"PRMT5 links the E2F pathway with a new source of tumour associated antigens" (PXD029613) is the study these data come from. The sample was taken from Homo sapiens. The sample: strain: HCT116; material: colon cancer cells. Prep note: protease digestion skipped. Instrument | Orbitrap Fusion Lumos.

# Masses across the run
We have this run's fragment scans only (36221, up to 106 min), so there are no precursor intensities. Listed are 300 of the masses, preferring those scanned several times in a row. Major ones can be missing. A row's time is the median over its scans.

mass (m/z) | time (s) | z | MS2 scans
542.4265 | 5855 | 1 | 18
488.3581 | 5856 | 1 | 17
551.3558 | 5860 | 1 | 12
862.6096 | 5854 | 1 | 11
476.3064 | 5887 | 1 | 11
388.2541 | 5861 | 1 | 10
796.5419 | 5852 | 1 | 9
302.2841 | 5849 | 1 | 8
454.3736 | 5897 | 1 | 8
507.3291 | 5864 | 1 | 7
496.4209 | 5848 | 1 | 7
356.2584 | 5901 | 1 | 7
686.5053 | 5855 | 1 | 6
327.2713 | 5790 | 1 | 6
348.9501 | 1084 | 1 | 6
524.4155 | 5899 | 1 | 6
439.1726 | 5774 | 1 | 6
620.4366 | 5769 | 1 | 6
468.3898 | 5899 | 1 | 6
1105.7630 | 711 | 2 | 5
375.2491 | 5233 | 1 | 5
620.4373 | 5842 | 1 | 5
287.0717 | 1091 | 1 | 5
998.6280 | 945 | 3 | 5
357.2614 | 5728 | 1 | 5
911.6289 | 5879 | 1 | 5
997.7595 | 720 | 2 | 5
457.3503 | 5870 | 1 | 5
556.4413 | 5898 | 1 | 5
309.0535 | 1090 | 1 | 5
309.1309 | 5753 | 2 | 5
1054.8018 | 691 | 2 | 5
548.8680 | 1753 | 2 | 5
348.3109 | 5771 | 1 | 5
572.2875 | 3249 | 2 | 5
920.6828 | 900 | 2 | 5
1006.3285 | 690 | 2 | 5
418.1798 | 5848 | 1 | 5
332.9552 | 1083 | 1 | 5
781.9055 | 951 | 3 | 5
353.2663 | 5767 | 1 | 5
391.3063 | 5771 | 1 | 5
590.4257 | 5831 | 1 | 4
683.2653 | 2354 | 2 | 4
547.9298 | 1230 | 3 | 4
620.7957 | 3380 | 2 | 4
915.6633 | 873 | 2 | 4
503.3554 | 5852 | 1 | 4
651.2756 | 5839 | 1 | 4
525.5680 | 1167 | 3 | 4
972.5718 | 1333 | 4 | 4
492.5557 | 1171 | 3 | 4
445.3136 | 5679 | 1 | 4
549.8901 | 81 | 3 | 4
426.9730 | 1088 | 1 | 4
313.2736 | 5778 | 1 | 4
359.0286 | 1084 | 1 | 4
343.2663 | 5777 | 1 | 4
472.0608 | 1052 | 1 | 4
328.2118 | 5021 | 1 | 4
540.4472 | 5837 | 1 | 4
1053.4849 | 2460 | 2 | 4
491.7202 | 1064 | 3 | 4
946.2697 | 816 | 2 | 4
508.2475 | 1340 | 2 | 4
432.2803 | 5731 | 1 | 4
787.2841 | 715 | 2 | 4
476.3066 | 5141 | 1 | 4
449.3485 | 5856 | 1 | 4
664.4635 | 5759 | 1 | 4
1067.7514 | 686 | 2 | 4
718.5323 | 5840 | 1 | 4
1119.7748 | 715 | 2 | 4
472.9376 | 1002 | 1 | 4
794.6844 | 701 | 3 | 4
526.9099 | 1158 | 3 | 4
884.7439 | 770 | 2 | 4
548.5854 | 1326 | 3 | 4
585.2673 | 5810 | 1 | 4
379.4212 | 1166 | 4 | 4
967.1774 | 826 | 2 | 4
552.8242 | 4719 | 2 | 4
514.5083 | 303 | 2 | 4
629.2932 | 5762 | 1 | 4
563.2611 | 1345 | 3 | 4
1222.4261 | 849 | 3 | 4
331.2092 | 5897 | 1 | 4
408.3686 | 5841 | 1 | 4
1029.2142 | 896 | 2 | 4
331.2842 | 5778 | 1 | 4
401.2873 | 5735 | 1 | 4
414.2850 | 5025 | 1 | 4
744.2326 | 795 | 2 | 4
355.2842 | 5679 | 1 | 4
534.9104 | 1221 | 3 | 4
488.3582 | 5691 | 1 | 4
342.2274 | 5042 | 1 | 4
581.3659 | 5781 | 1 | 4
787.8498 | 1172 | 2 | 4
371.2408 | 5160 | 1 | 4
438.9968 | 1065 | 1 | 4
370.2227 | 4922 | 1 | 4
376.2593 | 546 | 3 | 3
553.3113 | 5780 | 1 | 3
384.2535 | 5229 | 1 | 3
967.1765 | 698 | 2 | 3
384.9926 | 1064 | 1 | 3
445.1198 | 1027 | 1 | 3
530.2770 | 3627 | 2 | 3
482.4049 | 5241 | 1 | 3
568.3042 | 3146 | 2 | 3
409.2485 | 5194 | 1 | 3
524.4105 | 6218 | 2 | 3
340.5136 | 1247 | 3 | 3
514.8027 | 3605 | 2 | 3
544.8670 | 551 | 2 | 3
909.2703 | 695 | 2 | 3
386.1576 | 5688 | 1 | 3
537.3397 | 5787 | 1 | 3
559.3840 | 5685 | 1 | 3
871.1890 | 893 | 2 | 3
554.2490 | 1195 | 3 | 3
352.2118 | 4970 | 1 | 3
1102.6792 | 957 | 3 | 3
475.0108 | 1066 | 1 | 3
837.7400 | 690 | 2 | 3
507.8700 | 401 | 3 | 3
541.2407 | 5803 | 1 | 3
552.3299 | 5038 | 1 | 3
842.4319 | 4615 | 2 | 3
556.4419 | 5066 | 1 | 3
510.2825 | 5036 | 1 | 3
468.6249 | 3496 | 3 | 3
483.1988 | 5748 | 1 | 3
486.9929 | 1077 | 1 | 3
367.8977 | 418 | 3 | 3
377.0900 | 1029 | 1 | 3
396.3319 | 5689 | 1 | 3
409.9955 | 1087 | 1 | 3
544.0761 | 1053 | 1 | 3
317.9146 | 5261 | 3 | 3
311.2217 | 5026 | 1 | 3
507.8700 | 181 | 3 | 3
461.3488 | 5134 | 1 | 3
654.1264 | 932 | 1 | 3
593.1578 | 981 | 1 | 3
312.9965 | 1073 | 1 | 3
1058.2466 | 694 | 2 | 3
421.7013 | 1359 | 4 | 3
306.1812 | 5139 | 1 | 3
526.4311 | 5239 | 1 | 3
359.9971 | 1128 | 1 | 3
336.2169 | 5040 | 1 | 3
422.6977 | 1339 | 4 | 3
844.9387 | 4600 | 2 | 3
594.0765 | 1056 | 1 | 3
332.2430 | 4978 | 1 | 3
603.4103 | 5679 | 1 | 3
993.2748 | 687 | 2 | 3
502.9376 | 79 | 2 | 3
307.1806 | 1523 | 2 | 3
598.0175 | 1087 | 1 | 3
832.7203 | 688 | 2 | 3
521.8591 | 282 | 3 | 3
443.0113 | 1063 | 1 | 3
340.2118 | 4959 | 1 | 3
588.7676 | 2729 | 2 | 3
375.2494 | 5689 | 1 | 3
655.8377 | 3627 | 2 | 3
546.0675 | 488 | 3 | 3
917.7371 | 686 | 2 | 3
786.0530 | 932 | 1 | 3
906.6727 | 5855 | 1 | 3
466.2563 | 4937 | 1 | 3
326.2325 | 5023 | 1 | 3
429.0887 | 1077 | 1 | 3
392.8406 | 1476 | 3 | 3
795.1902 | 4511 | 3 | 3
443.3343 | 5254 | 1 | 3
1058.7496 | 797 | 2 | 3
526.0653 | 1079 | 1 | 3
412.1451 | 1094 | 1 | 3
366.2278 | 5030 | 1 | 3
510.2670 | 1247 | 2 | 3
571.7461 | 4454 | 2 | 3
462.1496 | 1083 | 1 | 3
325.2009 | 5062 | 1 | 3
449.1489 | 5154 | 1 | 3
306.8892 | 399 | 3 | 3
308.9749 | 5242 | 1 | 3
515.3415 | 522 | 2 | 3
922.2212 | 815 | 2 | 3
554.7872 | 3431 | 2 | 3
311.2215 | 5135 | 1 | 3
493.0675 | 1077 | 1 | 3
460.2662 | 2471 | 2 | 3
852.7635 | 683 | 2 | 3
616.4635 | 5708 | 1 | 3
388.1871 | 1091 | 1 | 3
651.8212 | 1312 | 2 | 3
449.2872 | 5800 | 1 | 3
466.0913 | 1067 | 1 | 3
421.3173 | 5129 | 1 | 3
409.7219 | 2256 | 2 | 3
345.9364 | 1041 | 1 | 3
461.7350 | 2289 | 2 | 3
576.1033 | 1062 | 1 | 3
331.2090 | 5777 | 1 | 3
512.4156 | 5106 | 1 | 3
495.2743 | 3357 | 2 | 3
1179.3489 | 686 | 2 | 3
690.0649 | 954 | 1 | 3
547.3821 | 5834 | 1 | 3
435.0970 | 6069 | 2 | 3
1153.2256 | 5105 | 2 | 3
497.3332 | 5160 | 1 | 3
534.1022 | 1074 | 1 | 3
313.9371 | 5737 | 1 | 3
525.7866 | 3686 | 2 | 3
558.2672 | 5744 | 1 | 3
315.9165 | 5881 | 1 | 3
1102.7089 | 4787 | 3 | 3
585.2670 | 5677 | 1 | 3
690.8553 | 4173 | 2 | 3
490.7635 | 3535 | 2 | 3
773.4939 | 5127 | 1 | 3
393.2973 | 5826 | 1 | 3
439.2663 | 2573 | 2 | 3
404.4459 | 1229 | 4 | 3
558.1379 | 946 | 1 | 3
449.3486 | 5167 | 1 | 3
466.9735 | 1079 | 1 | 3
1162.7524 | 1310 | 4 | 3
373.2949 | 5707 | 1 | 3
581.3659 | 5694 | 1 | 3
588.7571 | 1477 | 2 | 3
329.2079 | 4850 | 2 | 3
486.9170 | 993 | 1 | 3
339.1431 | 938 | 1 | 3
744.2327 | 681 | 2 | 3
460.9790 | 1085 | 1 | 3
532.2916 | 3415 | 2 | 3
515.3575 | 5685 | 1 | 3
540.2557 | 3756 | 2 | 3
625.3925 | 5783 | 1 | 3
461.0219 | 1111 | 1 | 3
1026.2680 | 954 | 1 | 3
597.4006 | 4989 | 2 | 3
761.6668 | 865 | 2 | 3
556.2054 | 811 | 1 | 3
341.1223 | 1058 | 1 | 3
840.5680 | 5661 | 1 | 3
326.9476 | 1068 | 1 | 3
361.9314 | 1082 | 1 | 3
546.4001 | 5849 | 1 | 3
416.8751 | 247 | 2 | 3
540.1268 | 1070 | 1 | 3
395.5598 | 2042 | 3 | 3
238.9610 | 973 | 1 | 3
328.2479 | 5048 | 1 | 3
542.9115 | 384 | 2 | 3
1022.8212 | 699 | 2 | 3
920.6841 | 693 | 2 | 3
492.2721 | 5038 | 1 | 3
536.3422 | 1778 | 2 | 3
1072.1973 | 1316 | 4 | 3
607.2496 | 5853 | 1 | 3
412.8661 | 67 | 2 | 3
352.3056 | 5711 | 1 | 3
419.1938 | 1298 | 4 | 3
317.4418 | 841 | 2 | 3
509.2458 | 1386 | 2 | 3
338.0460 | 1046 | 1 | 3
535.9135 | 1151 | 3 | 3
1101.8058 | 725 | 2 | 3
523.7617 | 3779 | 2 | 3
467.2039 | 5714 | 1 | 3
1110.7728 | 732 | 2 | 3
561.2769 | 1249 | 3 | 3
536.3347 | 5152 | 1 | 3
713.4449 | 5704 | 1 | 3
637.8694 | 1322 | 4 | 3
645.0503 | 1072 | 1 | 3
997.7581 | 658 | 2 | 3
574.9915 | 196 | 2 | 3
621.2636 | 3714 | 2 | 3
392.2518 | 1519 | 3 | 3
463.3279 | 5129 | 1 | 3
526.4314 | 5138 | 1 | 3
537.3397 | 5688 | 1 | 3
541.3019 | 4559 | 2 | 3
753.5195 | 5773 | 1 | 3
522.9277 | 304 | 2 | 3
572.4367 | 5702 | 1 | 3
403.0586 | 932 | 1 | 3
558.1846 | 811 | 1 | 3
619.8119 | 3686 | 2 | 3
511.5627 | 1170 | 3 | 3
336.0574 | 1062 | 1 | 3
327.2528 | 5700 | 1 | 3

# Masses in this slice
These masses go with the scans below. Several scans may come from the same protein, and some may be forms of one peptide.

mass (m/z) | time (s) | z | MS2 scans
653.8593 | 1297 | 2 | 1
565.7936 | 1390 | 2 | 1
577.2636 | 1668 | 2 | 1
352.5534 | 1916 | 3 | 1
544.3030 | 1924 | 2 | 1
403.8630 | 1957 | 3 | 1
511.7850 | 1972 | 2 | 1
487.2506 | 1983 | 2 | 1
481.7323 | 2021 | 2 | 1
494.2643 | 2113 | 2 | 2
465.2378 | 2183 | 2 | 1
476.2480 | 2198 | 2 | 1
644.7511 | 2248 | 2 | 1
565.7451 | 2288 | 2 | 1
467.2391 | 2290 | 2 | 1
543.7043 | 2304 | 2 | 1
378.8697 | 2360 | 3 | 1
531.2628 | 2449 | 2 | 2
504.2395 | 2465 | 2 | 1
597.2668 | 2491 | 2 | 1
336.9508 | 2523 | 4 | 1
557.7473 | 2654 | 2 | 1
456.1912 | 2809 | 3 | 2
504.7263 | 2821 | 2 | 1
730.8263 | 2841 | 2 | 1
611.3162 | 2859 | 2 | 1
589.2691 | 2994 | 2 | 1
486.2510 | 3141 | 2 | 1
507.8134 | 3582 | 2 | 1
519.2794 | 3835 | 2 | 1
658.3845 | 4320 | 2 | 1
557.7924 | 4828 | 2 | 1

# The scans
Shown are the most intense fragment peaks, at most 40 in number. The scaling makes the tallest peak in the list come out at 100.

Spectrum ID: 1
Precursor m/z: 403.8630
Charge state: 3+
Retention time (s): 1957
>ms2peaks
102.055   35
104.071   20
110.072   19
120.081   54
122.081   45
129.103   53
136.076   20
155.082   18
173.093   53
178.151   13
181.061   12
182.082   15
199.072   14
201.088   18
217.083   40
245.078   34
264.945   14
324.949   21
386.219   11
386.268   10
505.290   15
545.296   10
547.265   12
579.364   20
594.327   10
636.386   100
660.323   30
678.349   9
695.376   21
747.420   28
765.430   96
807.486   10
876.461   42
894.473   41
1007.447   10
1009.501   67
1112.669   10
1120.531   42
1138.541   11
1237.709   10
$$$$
Ion assignments: 579.364 = y(4); 636.386 = y(5) +G; 765.430 = y(6) +E; 894.473 = y(7) +E; 1009.501 = y(8) +D; 1138.541 = y(9) +E; 201.088 = b(2) +AE; 747.420 = y(6)-H2O; 876.461 = y(7)-H2O; 1120.531 = y(9)-H2O; 173.093 = a(2); 217.083 = internal-ED-CO; 245.078 = internal-ED; 505.290 = internal-GYRK; 102.055 = E immonium; 136.076 = Y immonium
Peptide candidates:
#1 AEDEEGYRKL (secure, 99%)

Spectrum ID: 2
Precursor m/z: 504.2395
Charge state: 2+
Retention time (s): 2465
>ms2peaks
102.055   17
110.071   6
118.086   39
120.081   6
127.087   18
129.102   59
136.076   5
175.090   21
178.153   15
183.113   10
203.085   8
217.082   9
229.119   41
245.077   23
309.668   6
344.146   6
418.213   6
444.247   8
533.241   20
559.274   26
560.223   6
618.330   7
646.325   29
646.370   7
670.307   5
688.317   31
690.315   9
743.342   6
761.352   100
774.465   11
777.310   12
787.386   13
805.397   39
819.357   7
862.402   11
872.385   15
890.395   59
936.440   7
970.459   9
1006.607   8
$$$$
Ion assignments: 118.086 = y(1) +V; 805.397 = y(7); 936.440 = y(8) +M; 203.085 = b(2) +AM; 418.213 = b(4) +KS; 533.241 = b(5) +D; 646.325 = b(6) +I; 761.352 = b(7) +D; 890.395 = b(8) +E; 229.119 = y(2)-H2O; 344.146 = y(3)-H2O; 787.386 = y(7)-H2O; 743.342 = b(7)-H2O; 872.385 = b(8)-H2O; 175.090 = a(2); 618.330 = a(6); 862.402 = a(8); 217.082 = internal-DE-CO; 245.077 = internal-DE; 444.247 = internal-KSDI; 102.055 = E immonium
Peptide candidates:
#1 AMKSDIDEV (secure, 99%)

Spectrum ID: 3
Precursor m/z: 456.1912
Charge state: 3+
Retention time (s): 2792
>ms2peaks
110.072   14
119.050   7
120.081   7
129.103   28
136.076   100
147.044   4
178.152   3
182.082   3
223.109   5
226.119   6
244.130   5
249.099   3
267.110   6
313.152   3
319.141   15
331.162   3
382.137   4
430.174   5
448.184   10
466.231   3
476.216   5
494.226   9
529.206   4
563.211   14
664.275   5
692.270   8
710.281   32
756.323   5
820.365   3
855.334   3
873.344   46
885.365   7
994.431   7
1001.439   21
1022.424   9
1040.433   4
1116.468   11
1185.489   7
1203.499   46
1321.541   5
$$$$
Ion assignments: 182.082 = y(1) +Y; 319.141 = y(2) +H; 448.184 = y(3) +E; 563.211 = y(4) +D; 710.281 = y(5) +F; 873.344 = y(6) +Y; 1001.439 = y(7) +K; 1116.468 = y(8) +D; 1203.499 = y(9) +S; 494.226 = b(4); 1185.489 = b(9); 430.174 = y(3)-H2O; 692.270 = y(5)-H2O; 855.334 = y(6)-H2O; 476.216 = b(4)-H2O; 223.109 = a(2); 466.231 = a(4); 244.130 = internal-DK; 249.099 = internal-EH-H2O; 267.110 = internal-EH; 313.152 = internal-SDK-H2O; 331.162 = internal-SDK; 382.137 = internal-DEH; 529.206 = internal-FDEH; 110.072 = H immonium; 120.081 = F immonium; 136.076 = Y immonium
Peptide candidates:
#1 YSDKYFDEHY (secure, 99%)

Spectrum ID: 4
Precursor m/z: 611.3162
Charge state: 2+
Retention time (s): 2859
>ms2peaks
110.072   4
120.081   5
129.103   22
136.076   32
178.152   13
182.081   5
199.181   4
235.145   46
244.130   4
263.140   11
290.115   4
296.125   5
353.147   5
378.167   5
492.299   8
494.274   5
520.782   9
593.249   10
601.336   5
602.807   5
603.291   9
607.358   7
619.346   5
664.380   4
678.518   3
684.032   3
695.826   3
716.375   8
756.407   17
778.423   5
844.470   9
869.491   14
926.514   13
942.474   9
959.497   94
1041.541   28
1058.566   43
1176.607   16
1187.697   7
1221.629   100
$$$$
Ion assignments: 182.081 = y(1) +Y; 296.125 = y(2) +N; 353.147 = y(3) +G; 603.291 = y(5) +HI; 716.375 = y(6) +I; 844.470 = y(7) +K; 959.497 = y(8) +D; 1058.566 = y(9) +V; 263.140 = b(2) +YV; 378.167 = b(3) +D; 619.346 = b(5) +KI; 756.407 = b(6) +H; 869.491 = b(7) +I; 926.514 = b(8) +G; 520.782 = b(9)++ +N; 942.474 = y(8)-NH3; 1041.541 = y(9)-NH3; 601.336 = b(5)-H2O; 235.145 = a(2); 602.807 = prec-NH3++; 1221.629 = prec; 244.130 = internal-DK; 494.274 = internal-DKIH; 110.072 = H immonium; 136.076 = Y immonium
Peptide candidates:
#1 YVDKIHIGNY (secure, 99%)

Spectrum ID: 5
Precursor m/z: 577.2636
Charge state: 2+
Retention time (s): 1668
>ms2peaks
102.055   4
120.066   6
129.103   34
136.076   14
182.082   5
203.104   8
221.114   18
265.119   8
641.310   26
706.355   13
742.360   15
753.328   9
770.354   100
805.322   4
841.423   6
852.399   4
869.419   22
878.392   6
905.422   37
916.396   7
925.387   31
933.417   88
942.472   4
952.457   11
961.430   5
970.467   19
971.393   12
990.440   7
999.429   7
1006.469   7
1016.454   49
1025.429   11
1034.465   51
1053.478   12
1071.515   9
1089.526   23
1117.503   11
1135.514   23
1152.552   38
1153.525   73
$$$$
Ion assignments: 120.066 = y(1) +T; 221.114 = y(2) +T; 878.392 = y(7); 1025.429 = y(8) +M(ox); 641.310 = b(5); 770.354 = b(6) +E; 933.417 = b(7) +Y; 1034.465 = b(8) +T; 102.055 = y(1)-H2O; 203.104 = y(2)-H2O; 961.430 = y(8)-CH4SO; 706.355 = b(6)-CH4SO; 753.328 = b(6)-NH3; 869.419 = b(7)-CH4SO; 916.396 = b(7)-NH3; 970.467 = b(8)-CH4SO; 1016.454 = b(8)-H2O; 742.360 = a(6); 905.422 = a(7); 1006.469 = a(8); 1153.525 = prec; 265.119 = internal-YT; 136.076 = Y immonium
Peptide candidates:
#1 KM(ox)LDHEYTT (secure, 99%)

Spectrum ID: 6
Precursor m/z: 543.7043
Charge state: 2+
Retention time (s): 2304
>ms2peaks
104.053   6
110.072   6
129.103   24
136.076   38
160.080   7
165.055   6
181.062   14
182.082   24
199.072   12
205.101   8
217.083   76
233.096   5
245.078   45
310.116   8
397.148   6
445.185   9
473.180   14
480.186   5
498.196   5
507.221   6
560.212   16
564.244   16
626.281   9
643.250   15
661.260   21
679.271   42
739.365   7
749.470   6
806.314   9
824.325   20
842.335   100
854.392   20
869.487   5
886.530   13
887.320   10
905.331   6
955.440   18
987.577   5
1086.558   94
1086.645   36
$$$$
Ion assignments: 182.082 = y(1) +Y; 507.221 = y(4) +HST; 564.244 = y(5) +G; 679.271 = y(6) +D; 842.335 = y(7) +Y; 245.078 = b(2) +DE; 905.331 = b(8); 661.260 = y(6)-H2O; 824.325 = y(7)-H2O; 887.320 = b(8)-H2O; 217.083 = a(2); 310.116 = internal-DGH; 397.148 = internal-DGHS; 473.180 = internal-YDGH; 110.072 = H immonium; 136.076 = Y immonium
Peptide candidates:
#1 DEYDGHSTY (secure, 99%)
Probably co-isolated: MTDIKNDSY (2+, m/z 543.74): 233.096 = b(2); 626.281 = y(5); 739.365 = y(6); 854.392 = y(7); 955.440 = y(8)

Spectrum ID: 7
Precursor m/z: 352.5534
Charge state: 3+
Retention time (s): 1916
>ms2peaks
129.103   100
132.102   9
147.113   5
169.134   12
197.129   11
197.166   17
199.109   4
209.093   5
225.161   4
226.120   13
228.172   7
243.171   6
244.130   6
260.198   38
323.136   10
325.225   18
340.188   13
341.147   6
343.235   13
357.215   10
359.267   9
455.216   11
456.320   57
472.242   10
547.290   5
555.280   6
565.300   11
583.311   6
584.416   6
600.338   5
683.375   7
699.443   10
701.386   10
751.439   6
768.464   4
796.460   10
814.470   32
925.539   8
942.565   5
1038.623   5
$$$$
Ion assignments: 132.102 = y(1) +I; 260.198 = y(2) +K; 359.267 = y(3) +V; 456.320 = y(4) +P; 584.416 = y(5) +K; 699.443 = y(6) +D; 814.470 = y(7) +D; 357.215 = b(3) +KID; 472.242 = b(4) +D; 600.338 = b(5) +K; 796.460 = b(7) +PV; 243.171 = y(2)-NH3; 225.161 = b(2)-NH3; 340.188 = b(3)-NH3; 455.216 = b(4)-NH3; 583.311 = b(5)-NH3; 768.464 = a(7); 169.134 = internal-PV-CO; 197.129 = internal-PV; 228.172 = internal-VK; 244.130 = internal-DK; 325.225 = internal-KPV
Peptide candidates:
#1 KIDDKPVKI (secure, 99%)

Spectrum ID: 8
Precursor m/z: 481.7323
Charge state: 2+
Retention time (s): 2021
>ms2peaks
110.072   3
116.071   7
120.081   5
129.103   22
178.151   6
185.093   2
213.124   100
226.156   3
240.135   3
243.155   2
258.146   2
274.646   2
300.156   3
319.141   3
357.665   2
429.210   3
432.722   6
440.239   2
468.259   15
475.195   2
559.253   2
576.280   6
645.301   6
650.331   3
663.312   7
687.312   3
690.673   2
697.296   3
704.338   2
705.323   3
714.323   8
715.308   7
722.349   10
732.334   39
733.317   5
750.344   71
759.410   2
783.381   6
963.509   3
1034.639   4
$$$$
Ion assignments: 116.071 = y(1) +P; 213.124 = y(2) +P; 300.156 = y(3) +S; 705.323 = y(7); 258.146 = b(2) +KE; 429.210 = b(4) +NG; 576.280 = b(5) +F; 663.312 = b(6) +S; 750.344 = b(7) +S; 687.312 = y(7)-H2O; 240.135 = b(2)-H2O; 559.253 = b(5)-NH3; 645.301 = b(6)-H2O; 732.334 = b(7)-H2O; 733.317 = b(7)-NH3; 722.349 = a(7); 185.093 = internal-SP; 319.141 = internal-NGF; 120.081 = F immonium
Peptide candidates:
#1 KENGFSSPP (secure, 99%)

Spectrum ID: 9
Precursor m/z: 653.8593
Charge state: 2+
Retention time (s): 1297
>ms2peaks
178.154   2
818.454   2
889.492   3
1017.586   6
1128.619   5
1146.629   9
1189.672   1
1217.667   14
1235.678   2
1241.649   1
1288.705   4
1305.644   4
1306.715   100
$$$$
Ion assignments: 818.454 = b(6); 889.492 = b(7) +A; 1017.586 = b(8) +K; 1146.629 = b(9) +E; 1217.667 = b(10) +A; 1128.619 = b(9)-H2O; 1189.672 = a(10); 1306.715 = prec
Peptide candidates:
#1 REKEFKAKEAA (secure, 99%)

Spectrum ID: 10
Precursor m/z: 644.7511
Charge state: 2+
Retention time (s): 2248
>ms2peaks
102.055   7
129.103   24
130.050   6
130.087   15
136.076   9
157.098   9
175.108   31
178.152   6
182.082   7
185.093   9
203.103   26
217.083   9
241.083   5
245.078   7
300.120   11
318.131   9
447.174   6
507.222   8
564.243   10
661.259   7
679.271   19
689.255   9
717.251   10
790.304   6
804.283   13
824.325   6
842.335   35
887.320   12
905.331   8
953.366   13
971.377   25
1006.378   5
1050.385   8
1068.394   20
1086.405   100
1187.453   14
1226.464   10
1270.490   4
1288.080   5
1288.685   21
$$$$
Compared with scan 6, the neutral mass is about 202.09 Da heavier. The peaks in common include that scan's y(1), y(4), y(5), y(6) and y(7). Shifted by that mass: scan 6's b(2) to 447.174 (b(4) here).
Ion assignments: 182.082 = y(1) +Y; 507.222 = y(4) +HST; 564.243 = y(5) +G; 679.271 = y(6) +D; 842.335 = y(7) +Y; 971.377 = y(8) +E; 1086.405 = y(9) +D; 1187.453 = y(10) +T; 203.103 = b(2) +TT; 318.131 = b(3) +D; 447.174 = b(4) +E; 1006.378 = b(9); 661.259 = y(6)-H2O; 824.325 = y(7)-H2O; 953.366 = y(8)-H2O; 1068.394 = y(9)-H2O; 185.093 = b(2)-H2O; 300.120 = b(3)-H2O; 175.108 = a(2); 217.083 = internal-TD; 245.078 = internal-DE; 102.055 = E immonium; 136.076 = Y immonium
Peptide candidates:
#1 TTDEYDGHSTY (secure, 99%)

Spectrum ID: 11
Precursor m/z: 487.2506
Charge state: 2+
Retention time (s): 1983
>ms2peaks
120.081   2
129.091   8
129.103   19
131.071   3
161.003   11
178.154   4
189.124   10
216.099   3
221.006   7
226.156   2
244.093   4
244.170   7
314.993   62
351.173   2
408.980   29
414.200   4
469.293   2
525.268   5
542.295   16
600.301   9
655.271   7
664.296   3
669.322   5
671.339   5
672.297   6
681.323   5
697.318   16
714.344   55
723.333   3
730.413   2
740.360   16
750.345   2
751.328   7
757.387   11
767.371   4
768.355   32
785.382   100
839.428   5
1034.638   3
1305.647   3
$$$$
Ion assignments: 189.124 = y(2) +VA; 730.413 = y(7); 244.093 = b(2) +NE; 600.301 = b(5) +KDI; 714.344 = b(6) +N; 785.382 = b(7) +A; 697.318 = b(6)-NH3; 767.371 = b(7)-H2O; 768.355 = b(7)-NH3; 216.099 = a(2); 757.387 = a(7); 414.200 = internal-DINA
Peptide candidates:
#1 NEKDINAVA (secure, 98%)

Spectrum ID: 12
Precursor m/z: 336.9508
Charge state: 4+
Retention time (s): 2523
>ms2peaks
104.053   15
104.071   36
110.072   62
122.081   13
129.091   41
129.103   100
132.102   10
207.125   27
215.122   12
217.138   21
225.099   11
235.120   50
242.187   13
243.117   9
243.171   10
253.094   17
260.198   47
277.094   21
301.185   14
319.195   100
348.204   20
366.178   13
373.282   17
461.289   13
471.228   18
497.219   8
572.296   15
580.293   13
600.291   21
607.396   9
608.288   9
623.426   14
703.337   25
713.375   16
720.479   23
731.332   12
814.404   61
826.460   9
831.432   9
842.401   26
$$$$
Ion assignments: 132.102 = y(1) +L; 260.198 = y(2) +K; 373.282 = y(3) +I; 623.426 = y(5) +HI; 720.479 = y(6) +P; 242.187 = y(2)-H2O; 243.171 = y(2)-NH3; 243.117 = b(2)-NH3; 471.228 = b(4)-NH3; 608.288 = b(5)-NH3; 842.401 = b(7)-NH3; 348.204 = internal-PHI; 366.178 = internal-LDH; 461.289 = internal-PHII; 497.219 = internal-MLDH; 104.053 = M immonium; 110.072 = H immonium
Peptide candidates:
#1 KMLDHPHIIKL (secure, 99%)

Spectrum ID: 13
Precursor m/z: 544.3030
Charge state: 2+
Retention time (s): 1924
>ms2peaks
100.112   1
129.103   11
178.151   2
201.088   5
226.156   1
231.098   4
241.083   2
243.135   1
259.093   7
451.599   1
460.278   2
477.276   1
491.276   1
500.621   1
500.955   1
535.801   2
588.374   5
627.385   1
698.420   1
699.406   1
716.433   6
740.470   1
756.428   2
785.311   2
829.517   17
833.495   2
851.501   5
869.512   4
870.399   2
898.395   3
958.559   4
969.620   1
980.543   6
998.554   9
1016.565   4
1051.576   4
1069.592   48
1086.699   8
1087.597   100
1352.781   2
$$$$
Ion assignments: 460.278 = y(4); 588.374 = y(5) +K; 716.433 = y(6) +Q; 829.517 = y(7) +I; 958.559 = y(8) +E; 259.093 = b(2) +EE; 756.428 = b(6); 869.512 = b(7) +L; 998.554 = b(8) +E; 201.088 = y(2)-H2O; 698.420 = y(6)-H2O; 699.406 = y(6)-NH3; 241.083 = b(2)-H2O; 851.501 = b(7)-H2O; 980.543 = b(8)-H2O; 231.098 = a(2); 1087.597 = prec
Peptide candidates:
#1 EEIQKKLEA (secure, 99%)

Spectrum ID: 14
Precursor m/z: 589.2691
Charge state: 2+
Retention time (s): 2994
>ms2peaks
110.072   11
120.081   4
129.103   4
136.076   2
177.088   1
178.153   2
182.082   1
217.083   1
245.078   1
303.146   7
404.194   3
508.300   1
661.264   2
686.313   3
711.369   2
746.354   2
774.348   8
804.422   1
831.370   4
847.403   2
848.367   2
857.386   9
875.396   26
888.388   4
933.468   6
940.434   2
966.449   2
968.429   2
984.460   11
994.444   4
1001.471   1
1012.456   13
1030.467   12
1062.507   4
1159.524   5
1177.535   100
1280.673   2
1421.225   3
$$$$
Ion assignments: 303.146 = y(2) +HF; 404.194 = y(3) +T; 804.422 = y(6) +RMI; 933.468 = y(7) +E; 1062.507 = y(8) +E; 245.078 = b(2) +DE; 661.264 = b(5) +ERM; 774.348 = b(6) +I; 875.396 = b(7) +T; 1012.456 = b(8) +H; 857.386 = b(7)-H2O; 994.444 = b(8)-H2O; 217.083 = a(2); 746.354 = a(6); 847.403 = a(7); 984.460 = a(8); 1177.535 = prec; 110.072 = H immonium; 120.081 = F immonium
Peptide candidates:
#1 DEERMITHF (secure, 99%)

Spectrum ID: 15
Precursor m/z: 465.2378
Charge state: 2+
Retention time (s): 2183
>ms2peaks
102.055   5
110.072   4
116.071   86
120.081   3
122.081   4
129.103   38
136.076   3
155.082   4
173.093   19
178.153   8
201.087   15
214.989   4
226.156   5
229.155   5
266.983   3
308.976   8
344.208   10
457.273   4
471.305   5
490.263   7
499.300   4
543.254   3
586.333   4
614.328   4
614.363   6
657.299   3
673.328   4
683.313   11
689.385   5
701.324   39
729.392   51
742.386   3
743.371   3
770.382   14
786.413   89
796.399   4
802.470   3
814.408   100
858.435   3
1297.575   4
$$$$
Ion assignments: 116.071 = y(1) +P; 229.155 = y(2) +L; 614.363 = y(6); 729.392 = y(7) +D; 858.435 = y(8) +E; 201.087 = b(2) +AE; 543.254 = b(5) +DAR; 701.324 = b(7) +GT; 814.408 = b(8) +L; 683.313 = b(7)-H2O; 796.399 = b(8)-H2O; 173.093 = a(2); 673.328 = a(7); 786.413 = a(8); 102.055 = E immonium
Peptide candidates:
#1 AEDARGTLP (secure, 99%)

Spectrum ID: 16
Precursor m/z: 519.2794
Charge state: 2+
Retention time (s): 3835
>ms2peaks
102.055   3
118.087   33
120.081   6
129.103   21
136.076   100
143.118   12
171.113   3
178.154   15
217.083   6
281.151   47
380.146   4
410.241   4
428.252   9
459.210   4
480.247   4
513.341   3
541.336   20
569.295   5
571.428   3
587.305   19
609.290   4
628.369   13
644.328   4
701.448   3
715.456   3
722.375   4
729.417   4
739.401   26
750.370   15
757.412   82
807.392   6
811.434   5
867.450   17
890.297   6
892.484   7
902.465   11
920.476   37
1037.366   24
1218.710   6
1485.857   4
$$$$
Ion assignments: 118.087 = y(1) +V; 281.151 = y(2) +Y; 867.450 = y(7); 171.113 = b(2) +GL; 428.252 = b(4) +KE; 541.336 = b(5) +L; 628.369 = b(6) +S; 757.412 = b(7) +E; 920.476 = b(8) +Y; 410.241 = b(4)-H2O; 739.401 = b(7)-H2O; 902.465 = b(8)-H2O; 143.118 = a(2); 513.341 = a(5); 729.417 = a(7); 892.484 = a(8); 217.083 = internal-SE; 380.146 = internal-SEY; 459.210 = internal-ELSE; 102.055 = E immonium; 136.076 = Y immonium
Peptide candidates:
#1 GLKELSEYV (secure, 99%)

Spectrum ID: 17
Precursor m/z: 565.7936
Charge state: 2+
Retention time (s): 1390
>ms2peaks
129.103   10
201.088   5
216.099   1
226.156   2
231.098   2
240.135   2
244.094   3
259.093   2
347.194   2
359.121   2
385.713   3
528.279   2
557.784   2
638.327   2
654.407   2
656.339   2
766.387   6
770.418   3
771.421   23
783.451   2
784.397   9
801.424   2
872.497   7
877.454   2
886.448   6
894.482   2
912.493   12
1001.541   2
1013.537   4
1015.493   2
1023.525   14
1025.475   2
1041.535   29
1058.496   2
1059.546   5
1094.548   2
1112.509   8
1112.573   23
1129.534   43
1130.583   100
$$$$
Ion assignments: 347.194 = y(3) +KEA; 872.497 = y(7); 1001.541 = y(8) +E; 259.093 = b(2) +EE; 528.279 = b(4) +LR; 656.339 = b(5) +Q; 784.397 = b(6) +Q; 912.493 = b(7) +K; 1041.535 = b(8) +E; 201.088 = y(2)-H2O; 638.327 = b(5)-H2O; 766.387 = b(6)-H2O; 894.482 = b(7)-H2O; 1023.525 = b(8)-H2O; 231.098 = a(2); 1013.537 = a(8); 1130.583 = prec
Peptide candidates:
#1 EELRQQKEA (secure, 99%)

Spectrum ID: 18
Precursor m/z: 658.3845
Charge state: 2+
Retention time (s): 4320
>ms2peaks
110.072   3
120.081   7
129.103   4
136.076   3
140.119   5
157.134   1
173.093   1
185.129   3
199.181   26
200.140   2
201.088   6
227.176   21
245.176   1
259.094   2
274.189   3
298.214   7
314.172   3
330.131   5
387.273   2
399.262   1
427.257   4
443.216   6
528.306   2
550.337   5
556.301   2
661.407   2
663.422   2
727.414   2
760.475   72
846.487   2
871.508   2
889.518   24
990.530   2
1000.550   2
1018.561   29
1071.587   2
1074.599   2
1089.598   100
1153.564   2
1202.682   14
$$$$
Ion assignments: 274.189 = y(2) +RV; 387.273 = y(3) +I; 550.337 = y(4) +Y; 663.422 = y(5) +I; 760.475 = y(6) +P; 889.518 = y(7) +E; 1018.561 = y(8) +E; 1089.598 = y(9) +A; 1202.682 = y(10) +L; 227.176 = b(2) +IL; 298.214 = b(3) +A; 427.257 = b(4) +E; 556.301 = b(5) +E; 871.508 = y(7)-H2O; 1000.550 = y(8)-H2O; 1071.587 = y(9)-H2O; 199.181 = a(2); 399.262 = a(4); 528.306 = a(5); 157.134 = internal-LA-CO; 173.093 = internal-AE-CO; 185.129 = internal-LA; 201.088 = internal-AE; 259.094 = internal-EE; 314.172 = internal-LAE; 330.131 = internal-AEE; 443.216 = internal-LAEE; 136.076 = Y immonium
Peptide candidates:
#1 ILAEEPIYIRV (secure, 99%)

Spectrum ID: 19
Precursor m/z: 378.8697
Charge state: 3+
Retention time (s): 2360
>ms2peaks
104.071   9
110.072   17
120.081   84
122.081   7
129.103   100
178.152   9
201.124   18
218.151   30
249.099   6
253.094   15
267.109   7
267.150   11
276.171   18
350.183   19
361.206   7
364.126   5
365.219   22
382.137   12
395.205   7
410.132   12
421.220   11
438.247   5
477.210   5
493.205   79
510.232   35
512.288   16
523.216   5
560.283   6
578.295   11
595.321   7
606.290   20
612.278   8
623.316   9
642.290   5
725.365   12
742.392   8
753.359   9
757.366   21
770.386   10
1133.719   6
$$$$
Ion assignments: 218.151 = y(2) +KA; 365.219 = y(3) +F; 512.288 = y(4) +F; 395.205 = b(3) +KEH; 510.232 = b(4) +D; 623.316 = b(5) +L; 770.386 = b(6) +F; 201.124 = y(2)-NH3; 493.205 = b(4)-NH3; 606.290 = b(5)-NH3; 753.359 = b(6)-NH3; 595.321 = a(5); 742.392 = a(6); 249.099 = internal-EH-H2O; 253.094 = internal-HD; 267.109 = internal-EH; 276.171 = internal-FK; 364.126 = internal-EHD-H2O; 382.137 = internal-EHD; 110.072 = H immonium; 120.081 = F immonium
Peptide candidates:
#1 KEHDLFFKA (secure, 99%)

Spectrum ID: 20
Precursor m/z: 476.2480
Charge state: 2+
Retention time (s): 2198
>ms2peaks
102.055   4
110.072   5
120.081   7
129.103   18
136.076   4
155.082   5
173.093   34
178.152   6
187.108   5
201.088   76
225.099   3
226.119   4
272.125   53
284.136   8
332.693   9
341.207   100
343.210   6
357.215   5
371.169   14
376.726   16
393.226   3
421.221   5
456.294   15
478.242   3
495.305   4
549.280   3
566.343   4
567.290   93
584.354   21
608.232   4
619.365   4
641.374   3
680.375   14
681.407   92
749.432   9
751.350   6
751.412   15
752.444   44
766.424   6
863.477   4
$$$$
Ion assignments: 284.136 = y(3) +HGA; 371.169 = y(4) +S; 567.290 = y(6) +PV; 680.375 = y(7) +L; 751.412 = y(8) +A; 201.088 = b(2) +AE; 272.125 = b(3) +A; 549.280 = y(6)-H2O; 173.093 = a(2); 225.099 = internal-SH; 421.221 = internal-PVSH; 478.242 = internal-PVSHG; 102.055 = E immonium; 110.072 = H immonium
Peptide candidates:
#1 AEALPVSHGA (secure, 99%)
Probably co-isolated: AEAPQLRPA (2+, m/z 476.76): 187.108 = y(2); 343.210 = y(3); 456.294 = y(4); 584.354 = y(5); 681.407 = y(6); 752.444 = y(7); 766.424 = b(7); 863.477 = b(8)

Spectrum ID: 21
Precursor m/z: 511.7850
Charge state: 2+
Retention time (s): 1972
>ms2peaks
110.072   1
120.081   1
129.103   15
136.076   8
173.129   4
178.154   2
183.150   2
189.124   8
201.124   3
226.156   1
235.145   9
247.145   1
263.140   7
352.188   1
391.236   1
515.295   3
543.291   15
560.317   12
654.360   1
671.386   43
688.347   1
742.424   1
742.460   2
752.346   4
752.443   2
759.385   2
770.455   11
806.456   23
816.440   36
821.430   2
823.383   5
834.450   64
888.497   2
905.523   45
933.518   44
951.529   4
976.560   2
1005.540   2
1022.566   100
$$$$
Ion assignments: 189.124 = y(2) +VA; 352.188 = y(3) +Y; 543.291 = b(5); 671.386 = b(6) +K; 834.450 = b(7) +Y; 933.518 = b(8) +V; 654.360 = b(6)-NH3; 816.440 = b(7)-H2O; 515.295 = a(5); 806.456 = a(7); 905.523 = a(8); 1022.566 = prec; 235.145 = internal-YV-CO; 263.140 = internal-YV; 391.236 = internal-KYV; 136.076 = Y immonium
Peptide candidates:
#1 RESGLKYVA (secure, 99%)

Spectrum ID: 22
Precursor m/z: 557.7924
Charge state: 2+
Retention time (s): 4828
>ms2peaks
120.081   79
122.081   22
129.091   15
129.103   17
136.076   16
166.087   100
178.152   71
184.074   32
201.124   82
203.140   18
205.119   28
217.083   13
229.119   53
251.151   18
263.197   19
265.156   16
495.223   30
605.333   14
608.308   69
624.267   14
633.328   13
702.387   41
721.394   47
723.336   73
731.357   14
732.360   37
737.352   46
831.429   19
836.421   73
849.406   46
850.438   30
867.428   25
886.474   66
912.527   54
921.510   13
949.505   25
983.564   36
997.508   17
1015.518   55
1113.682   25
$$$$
Ion assignments: 166.087 = y(1) +F; 886.474 = y(7); 1015.518 = y(8) +E; 229.119 = b(2) +VE; 723.336 = b(6); 836.421 = b(7) +L; 949.505 = b(8) +I; 997.508 = y(8)-H2O; 201.124 = a(2); 921.510 = a(8); 251.151 = internal-LH; 495.223 = internal-DELH; 120.081 = F immonium
Peptide candidates:
#1 VEDELHLIF (secure, 99%)

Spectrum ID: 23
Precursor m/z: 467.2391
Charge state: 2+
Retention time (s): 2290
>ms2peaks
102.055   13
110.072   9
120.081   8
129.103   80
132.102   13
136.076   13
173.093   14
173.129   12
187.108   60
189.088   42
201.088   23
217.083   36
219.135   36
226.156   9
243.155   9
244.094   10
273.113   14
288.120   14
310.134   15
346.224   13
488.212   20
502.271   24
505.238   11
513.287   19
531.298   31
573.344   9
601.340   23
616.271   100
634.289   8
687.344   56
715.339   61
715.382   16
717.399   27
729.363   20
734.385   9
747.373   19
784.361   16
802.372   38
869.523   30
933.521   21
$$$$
Ion assignments: 187.108 = y(2) +PA; 717.399 = y(7); 217.083 = b(2) +SE; 288.120 = b(3) +A; 634.289 = b(6) +MKS; 747.373 = b(7) +L; 729.363 = b(7)-H2O; 189.088 = a(2); 102.055 = E immonium
Peptide candidates:
#1 SEAMKSLPA (secure, 99%)

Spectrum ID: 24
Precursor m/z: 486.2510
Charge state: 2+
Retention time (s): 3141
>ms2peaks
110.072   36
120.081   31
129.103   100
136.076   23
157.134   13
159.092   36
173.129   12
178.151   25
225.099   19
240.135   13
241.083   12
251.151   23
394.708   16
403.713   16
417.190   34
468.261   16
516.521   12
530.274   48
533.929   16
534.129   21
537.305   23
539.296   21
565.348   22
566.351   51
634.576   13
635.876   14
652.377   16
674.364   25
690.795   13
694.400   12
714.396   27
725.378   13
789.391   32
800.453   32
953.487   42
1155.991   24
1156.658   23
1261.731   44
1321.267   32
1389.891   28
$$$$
Ion assignments: 417.190 = y(3) +HNF; 530.274 = y(4) +L; 714.396 = y(6) +AI; 403.713 = b(7)++; 241.083 = b(2)-NH3; 537.305 = b(5)-H2O; 674.364 = b(6)-H2O; 789.391 = b(7)-NH3; 394.708 = b(7)-H2O++; 110.072 = H immonium; 120.081 = F immonium
Peptide candidates:
#1 QEAILHNF (probable, 95%)

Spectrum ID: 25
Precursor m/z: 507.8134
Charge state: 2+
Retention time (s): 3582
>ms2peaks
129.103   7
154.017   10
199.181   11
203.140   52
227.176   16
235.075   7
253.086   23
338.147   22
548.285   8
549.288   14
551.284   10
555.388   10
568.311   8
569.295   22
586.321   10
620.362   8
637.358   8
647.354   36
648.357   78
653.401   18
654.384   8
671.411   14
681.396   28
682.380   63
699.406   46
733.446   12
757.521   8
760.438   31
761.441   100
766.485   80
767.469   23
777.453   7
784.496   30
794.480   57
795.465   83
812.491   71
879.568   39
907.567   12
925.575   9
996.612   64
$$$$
Ion assignments: 203.140 = y(2) +LA; 757.521 = y(7); 586.321 = b(5); 699.406 = b(6) +I; 812.491 = b(7) +I; 925.575 = b(8) +L; 568.311 = b(5)-H2O; 569.295 = b(5)-NH3; 681.396 = b(6)-H2O; 682.380 = b(6)-NH3; 794.480 = b(7)-H2O; 795.465 = b(7)-NH3; 907.567 = b(8)-H2O; 671.411 = a(6); 784.496 = a(7); 199.181 = internal-LI-CO; 227.176 = internal-LI
Peptide candidates:
#1 QESKLIILA (secure, 99%)

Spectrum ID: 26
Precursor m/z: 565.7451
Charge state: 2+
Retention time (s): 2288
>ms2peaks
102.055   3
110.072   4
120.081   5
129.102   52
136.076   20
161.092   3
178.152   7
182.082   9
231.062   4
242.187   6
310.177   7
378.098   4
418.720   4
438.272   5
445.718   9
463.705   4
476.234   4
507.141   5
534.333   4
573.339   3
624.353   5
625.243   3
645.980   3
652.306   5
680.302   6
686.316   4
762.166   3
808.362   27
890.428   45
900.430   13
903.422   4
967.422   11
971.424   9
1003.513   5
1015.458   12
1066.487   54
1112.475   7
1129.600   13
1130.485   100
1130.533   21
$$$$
Ion assignments: 182.082 = y(1) +Y; 310.177 = y(2) +K; 438.272 = y(3) +K; 624.353 = y(4) +W; 900.430 = y(6) +M(ox)E; 1015.458 = y(7) +D; 231.062 = b(2) +DD; 378.098 = b(3) +M(ox); 507.141 = b(4) +E; 1130.485 = prec; 102.055 = E immonium; 136.076 = Y immonium
Peptide candidates:
#1 DDM(ox)EWKKY (secure, 99%)

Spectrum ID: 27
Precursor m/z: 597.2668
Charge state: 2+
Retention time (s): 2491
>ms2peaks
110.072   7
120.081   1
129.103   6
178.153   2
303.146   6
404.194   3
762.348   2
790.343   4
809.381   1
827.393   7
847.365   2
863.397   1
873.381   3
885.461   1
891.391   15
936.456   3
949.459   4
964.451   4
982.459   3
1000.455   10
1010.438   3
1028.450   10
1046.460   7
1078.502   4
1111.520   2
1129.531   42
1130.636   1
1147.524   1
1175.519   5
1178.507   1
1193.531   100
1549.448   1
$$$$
Compared with scan 14, the neutral mass is about 16.00 Da heavier. The peaks in common include that scan's y(2) and y(3). Moved by the same mass: scan 14's b(6) to 790.343, b(7) to 891.391, b(8) to 1028.450, y(7) to 949.459, y(8) to 1078.502.
Ion assignments: 303.146 = y(2) +HF; 404.194 = y(3) +T; 949.459 = y(7); 1078.502 = y(8) +E; 790.343 = b(6); 891.391 = b(7) +T; 1028.450 = b(8) +H; 885.461 = y(7)-CH4SO; 827.393 = b(7)-CH4SO; 873.381 = b(7)-H2O; 964.451 = b(8)-CH4SO; 1010.438 = b(8)-H2O; 762.348 = a(6); 863.397 = a(7); 1000.455 = a(8); 1193.531 = prec; 110.072 = H immonium; 120.081 = F immonium
Peptide candidates:
#1 DEERM(ox)ITHF (secure, 99%)

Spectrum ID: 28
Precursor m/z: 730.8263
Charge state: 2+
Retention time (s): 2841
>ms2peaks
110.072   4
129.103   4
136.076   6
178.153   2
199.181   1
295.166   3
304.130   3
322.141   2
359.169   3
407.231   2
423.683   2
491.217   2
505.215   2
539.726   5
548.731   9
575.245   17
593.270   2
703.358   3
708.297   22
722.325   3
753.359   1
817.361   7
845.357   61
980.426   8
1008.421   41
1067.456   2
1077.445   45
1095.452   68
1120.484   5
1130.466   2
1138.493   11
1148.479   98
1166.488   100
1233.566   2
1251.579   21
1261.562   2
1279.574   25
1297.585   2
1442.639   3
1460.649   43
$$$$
Ion assignments: 295.166 = y(2) +IY; 753.359 = y(6); 359.169 = b(3) +RSD; 593.270 = b(5) +AY; 708.297 = b(6) +D; 845.357 = b(7) +H; 1008.421 = b(8) +Y; 1095.452 = b(9) +S; 1166.488 = b(10) +A; 1279.574 = b(11) +I; 1077.445 = b(9)-H2O; 1148.479 = b(10)-H2O; 1261.562 = b(11)-H2O; 817.361 = a(7); 980.426 = a(8); 1067.456 = a(9); 1138.493 = a(10); 1251.579 = a(11); 1460.649 = prec; 304.130 = internal-YSA-H2O; 322.141 = internal-YSA; 110.072 = H immonium; 136.076 = Y immonium
Peptide candidates:
#1 RSDAYDHYSAIY (secure, 99%)

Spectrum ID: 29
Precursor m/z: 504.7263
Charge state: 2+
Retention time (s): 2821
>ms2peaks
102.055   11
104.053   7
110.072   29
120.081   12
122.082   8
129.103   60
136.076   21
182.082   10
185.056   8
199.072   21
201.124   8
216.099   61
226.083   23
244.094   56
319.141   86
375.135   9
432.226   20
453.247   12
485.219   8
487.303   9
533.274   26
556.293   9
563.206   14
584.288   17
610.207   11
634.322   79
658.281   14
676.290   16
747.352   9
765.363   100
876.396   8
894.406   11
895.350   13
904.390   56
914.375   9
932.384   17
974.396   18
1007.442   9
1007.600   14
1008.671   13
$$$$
Ion assignments: 182.082 = y(1) +Y; 319.141 = y(2) +H; 432.226 = y(3) +I; 533.274 = y(4) +T; 634.322 = y(5) +T; 765.363 = y(6) +M; 894.406 = y(7) +E; 244.094 = b(2) +NE; 375.135 = b(3) +M; 747.352 = y(6)-H2O; 876.396 = y(7)-H2O; 226.083 = b(2)-H2O; 216.099 = a(2); 453.247 = internal-TTIH; 102.055 = E immonium; 104.053 = M immonium; 110.072 = H immonium; 136.076 = Y immonium
Peptide candidates:
#1 NEMTTIHY (secure, 99%)

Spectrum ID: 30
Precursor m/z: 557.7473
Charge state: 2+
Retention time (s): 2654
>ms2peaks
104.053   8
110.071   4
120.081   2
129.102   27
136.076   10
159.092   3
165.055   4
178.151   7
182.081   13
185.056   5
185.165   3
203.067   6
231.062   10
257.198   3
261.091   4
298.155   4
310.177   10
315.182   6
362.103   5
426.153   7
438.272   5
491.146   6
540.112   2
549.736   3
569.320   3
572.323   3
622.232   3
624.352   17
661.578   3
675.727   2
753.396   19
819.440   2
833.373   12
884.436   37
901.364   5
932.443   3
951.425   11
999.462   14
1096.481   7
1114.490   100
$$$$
Relative to scan 26, this peptide measures about 16.00 Da lighter. Recurring here: scan 26's b(2), y(1), y(2), y(3) and y(4). Moved by the same mass: scan 26's b(3) to 362.103, b(4) to 491.146, y(6) to 884.436, y(7) to 999.462.
Ion assignments: 182.081 = y(1) +Y; 310.177 = y(2) +K; 438.272 = y(3) +K; 624.352 = y(4) +W; 753.396 = y(5) +E; 884.436 = y(6) +M; 999.462 = y(7) +D; 231.062 = b(2) +DD; 362.103 = b(3) +M; 491.146 = b(4) +E; 203.067 = a(2); 1114.490 = prec; 257.198 = internal-KK; 261.091 = internal-ME; 315.182 = internal-WK; 572.323 = internal-EWKK; 104.053 = M immonium; 136.076 = Y immonium; 159.092 = W immonium
Peptide candidates:
#1 DDMEWKKY (secure, 99%)

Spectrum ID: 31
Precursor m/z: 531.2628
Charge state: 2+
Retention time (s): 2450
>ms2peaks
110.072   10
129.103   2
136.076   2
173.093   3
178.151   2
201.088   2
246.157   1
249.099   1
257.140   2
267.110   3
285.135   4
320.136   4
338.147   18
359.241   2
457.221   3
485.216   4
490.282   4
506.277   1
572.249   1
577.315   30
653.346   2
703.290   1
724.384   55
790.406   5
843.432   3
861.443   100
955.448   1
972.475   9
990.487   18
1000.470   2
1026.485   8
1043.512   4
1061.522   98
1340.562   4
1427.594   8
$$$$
Ion assignments: 246.157 = y(2) +RA; 359.241 = y(3) +I; 490.282 = y(4) +M; 577.315 = y(5) +S; 724.384 = y(6) +F; 861.443 = y(7) +H; 990.487 = y(8) +E; 201.088 = b(2) +AE; 338.147 = b(3) +H; 485.216 = b(4) +F; 572.249 = b(5) +S; 703.290 = b(6) +M; 972.475 = b(8) +IR; 843.432 = y(7)-H2O; 320.136 = b(3)-H2O; 955.448 = b(8)-NH3; 173.093 = a(2); 457.221 = a(4); 1061.522 = prec; 249.099 = internal-EH-H2O; 257.140 = internal-HF-CO; 267.110 = internal-EH; 285.135 = internal-HF; 110.072 = H immonium
Peptide candidates:
#1 AEHFSMIRA (secure, 99%)

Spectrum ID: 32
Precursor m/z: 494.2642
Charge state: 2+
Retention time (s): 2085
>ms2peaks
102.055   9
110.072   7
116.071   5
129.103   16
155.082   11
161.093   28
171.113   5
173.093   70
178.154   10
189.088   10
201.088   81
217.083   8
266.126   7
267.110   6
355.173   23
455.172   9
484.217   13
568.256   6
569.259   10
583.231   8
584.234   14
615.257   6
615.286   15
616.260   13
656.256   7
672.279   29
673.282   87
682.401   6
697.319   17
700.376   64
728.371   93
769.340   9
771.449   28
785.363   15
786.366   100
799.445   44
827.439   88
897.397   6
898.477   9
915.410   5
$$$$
Ion assignments: 161.093 = y(2) +AA; 771.449 = y(8); 217.083 = b(2) +SE; 615.286 = b(6); 728.371 = b(7) +I; 827.439 = b(8) +V; 898.477 = b(9) +A; 484.217 = b(5)-NH3; 189.088 = a(2); 700.376 = a(7); 799.445 = a(8); 102.055 = E immonium
Peptide candidates:
#1 SEGARNIVAA (secure, 99%)
Probably co-isolated: AELGMEHQA (2+, m/z 493.22): 201.088 = b(2); 355.173 = y(3); 615.257 = y(5); 672.279 = y(6); 785.363 = y(7)

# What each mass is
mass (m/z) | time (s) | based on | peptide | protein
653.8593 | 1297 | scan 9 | REKEFKAKEAA | ATP6V1G1
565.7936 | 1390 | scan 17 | EELRQQKEA | TPX2
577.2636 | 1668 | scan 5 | KM(ox)LDHEYTT | TOP1
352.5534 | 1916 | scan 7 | KIDDKPVKI | SPCS2
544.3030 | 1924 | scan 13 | EEIQKKLEA | STMN1 (or a close relative)
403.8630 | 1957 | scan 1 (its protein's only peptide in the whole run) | AEDEEGYRKL | SMARCA2 (or a close relative) (rests on one peptide)
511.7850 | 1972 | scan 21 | RESGLKYVA | BLVRB
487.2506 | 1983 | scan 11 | NEKDINAVA | BZW1
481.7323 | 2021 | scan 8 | KENGFSSPP | TOP1
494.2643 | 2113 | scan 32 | SEGARNIVAA | BLVRB
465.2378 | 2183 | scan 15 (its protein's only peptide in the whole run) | AEDARGTLP | PTPN18 (rests on one peptide)
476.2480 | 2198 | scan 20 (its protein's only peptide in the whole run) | AEALPVSHGA | XPOT (rests on one peptide)
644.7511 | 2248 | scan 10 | TTDEYDGHSTY | BLVRB
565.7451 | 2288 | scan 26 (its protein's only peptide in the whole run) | DDM(ox)EWKKY | SUGT1 (rests on one peptide)
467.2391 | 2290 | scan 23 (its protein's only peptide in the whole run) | SEAMKSLPA | NSL1 (rests on one peptide)
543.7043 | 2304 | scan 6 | DEYDGHSTY | BLVRB
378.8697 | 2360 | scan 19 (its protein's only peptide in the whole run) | KEHDLFFKA | ATP11B (rests on one peptide)
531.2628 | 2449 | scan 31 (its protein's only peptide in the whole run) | AEHFSMIRA | MEX3A (or a close relative) (rests on one peptide)
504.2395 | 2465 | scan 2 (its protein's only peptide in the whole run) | AMKSDIDEV | KPNB1 (rests on one peptide)
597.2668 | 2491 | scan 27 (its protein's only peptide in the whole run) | DEERM(ox)ITHF | TMEM87A (rests on one peptide)
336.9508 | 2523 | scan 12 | KMLDHPHIIKL | SIK2
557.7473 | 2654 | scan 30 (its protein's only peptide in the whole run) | DDMEWKKY | SUGT1 (rests on one peptide)
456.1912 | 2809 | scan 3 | YSDKYFDEHY | CKS2
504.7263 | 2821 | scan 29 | NEMTTIHY | AQR
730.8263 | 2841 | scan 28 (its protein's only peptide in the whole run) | RSDAYDHYSAIY | SIK3 (rests on one peptide)
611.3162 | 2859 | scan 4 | YVDKIHIGNY | KAT8
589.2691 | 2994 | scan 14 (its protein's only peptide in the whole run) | DEERMITHF | TMEM87A (rests on one peptide)
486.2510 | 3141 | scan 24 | QEAILHNF | MKI67
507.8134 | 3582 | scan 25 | QESKLIILA | JUP (or a close relative)
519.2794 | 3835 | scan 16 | GLKELSEYV | BZW1
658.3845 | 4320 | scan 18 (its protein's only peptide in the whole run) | ILAEEPIYIRV | NLRP2 (rests on one peptide)
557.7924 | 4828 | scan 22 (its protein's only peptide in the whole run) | VEDELHLIF | CDK17 (rests on one peptide)

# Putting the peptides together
- Scans 5 and 8: 2 peptides of DNA topoisomerase 1 (TOP1, P11387). These scans cover residues 106-114 and 262-270 of its 765 residues.
- Scans 6, 10, 21 and 32: 4 peptides of Flavin reductase (NADPH) (BLVRB, P30043). These scans cover residues 88-97, 140-148 and 190-200 of its 206 residues.
- Scans 11 and 16: 2 peptides of eIF5-mimic protein 2 (BZW1, Q7L1Q6). These scans cover residues 195-203 and 237-245 of its 419 residues.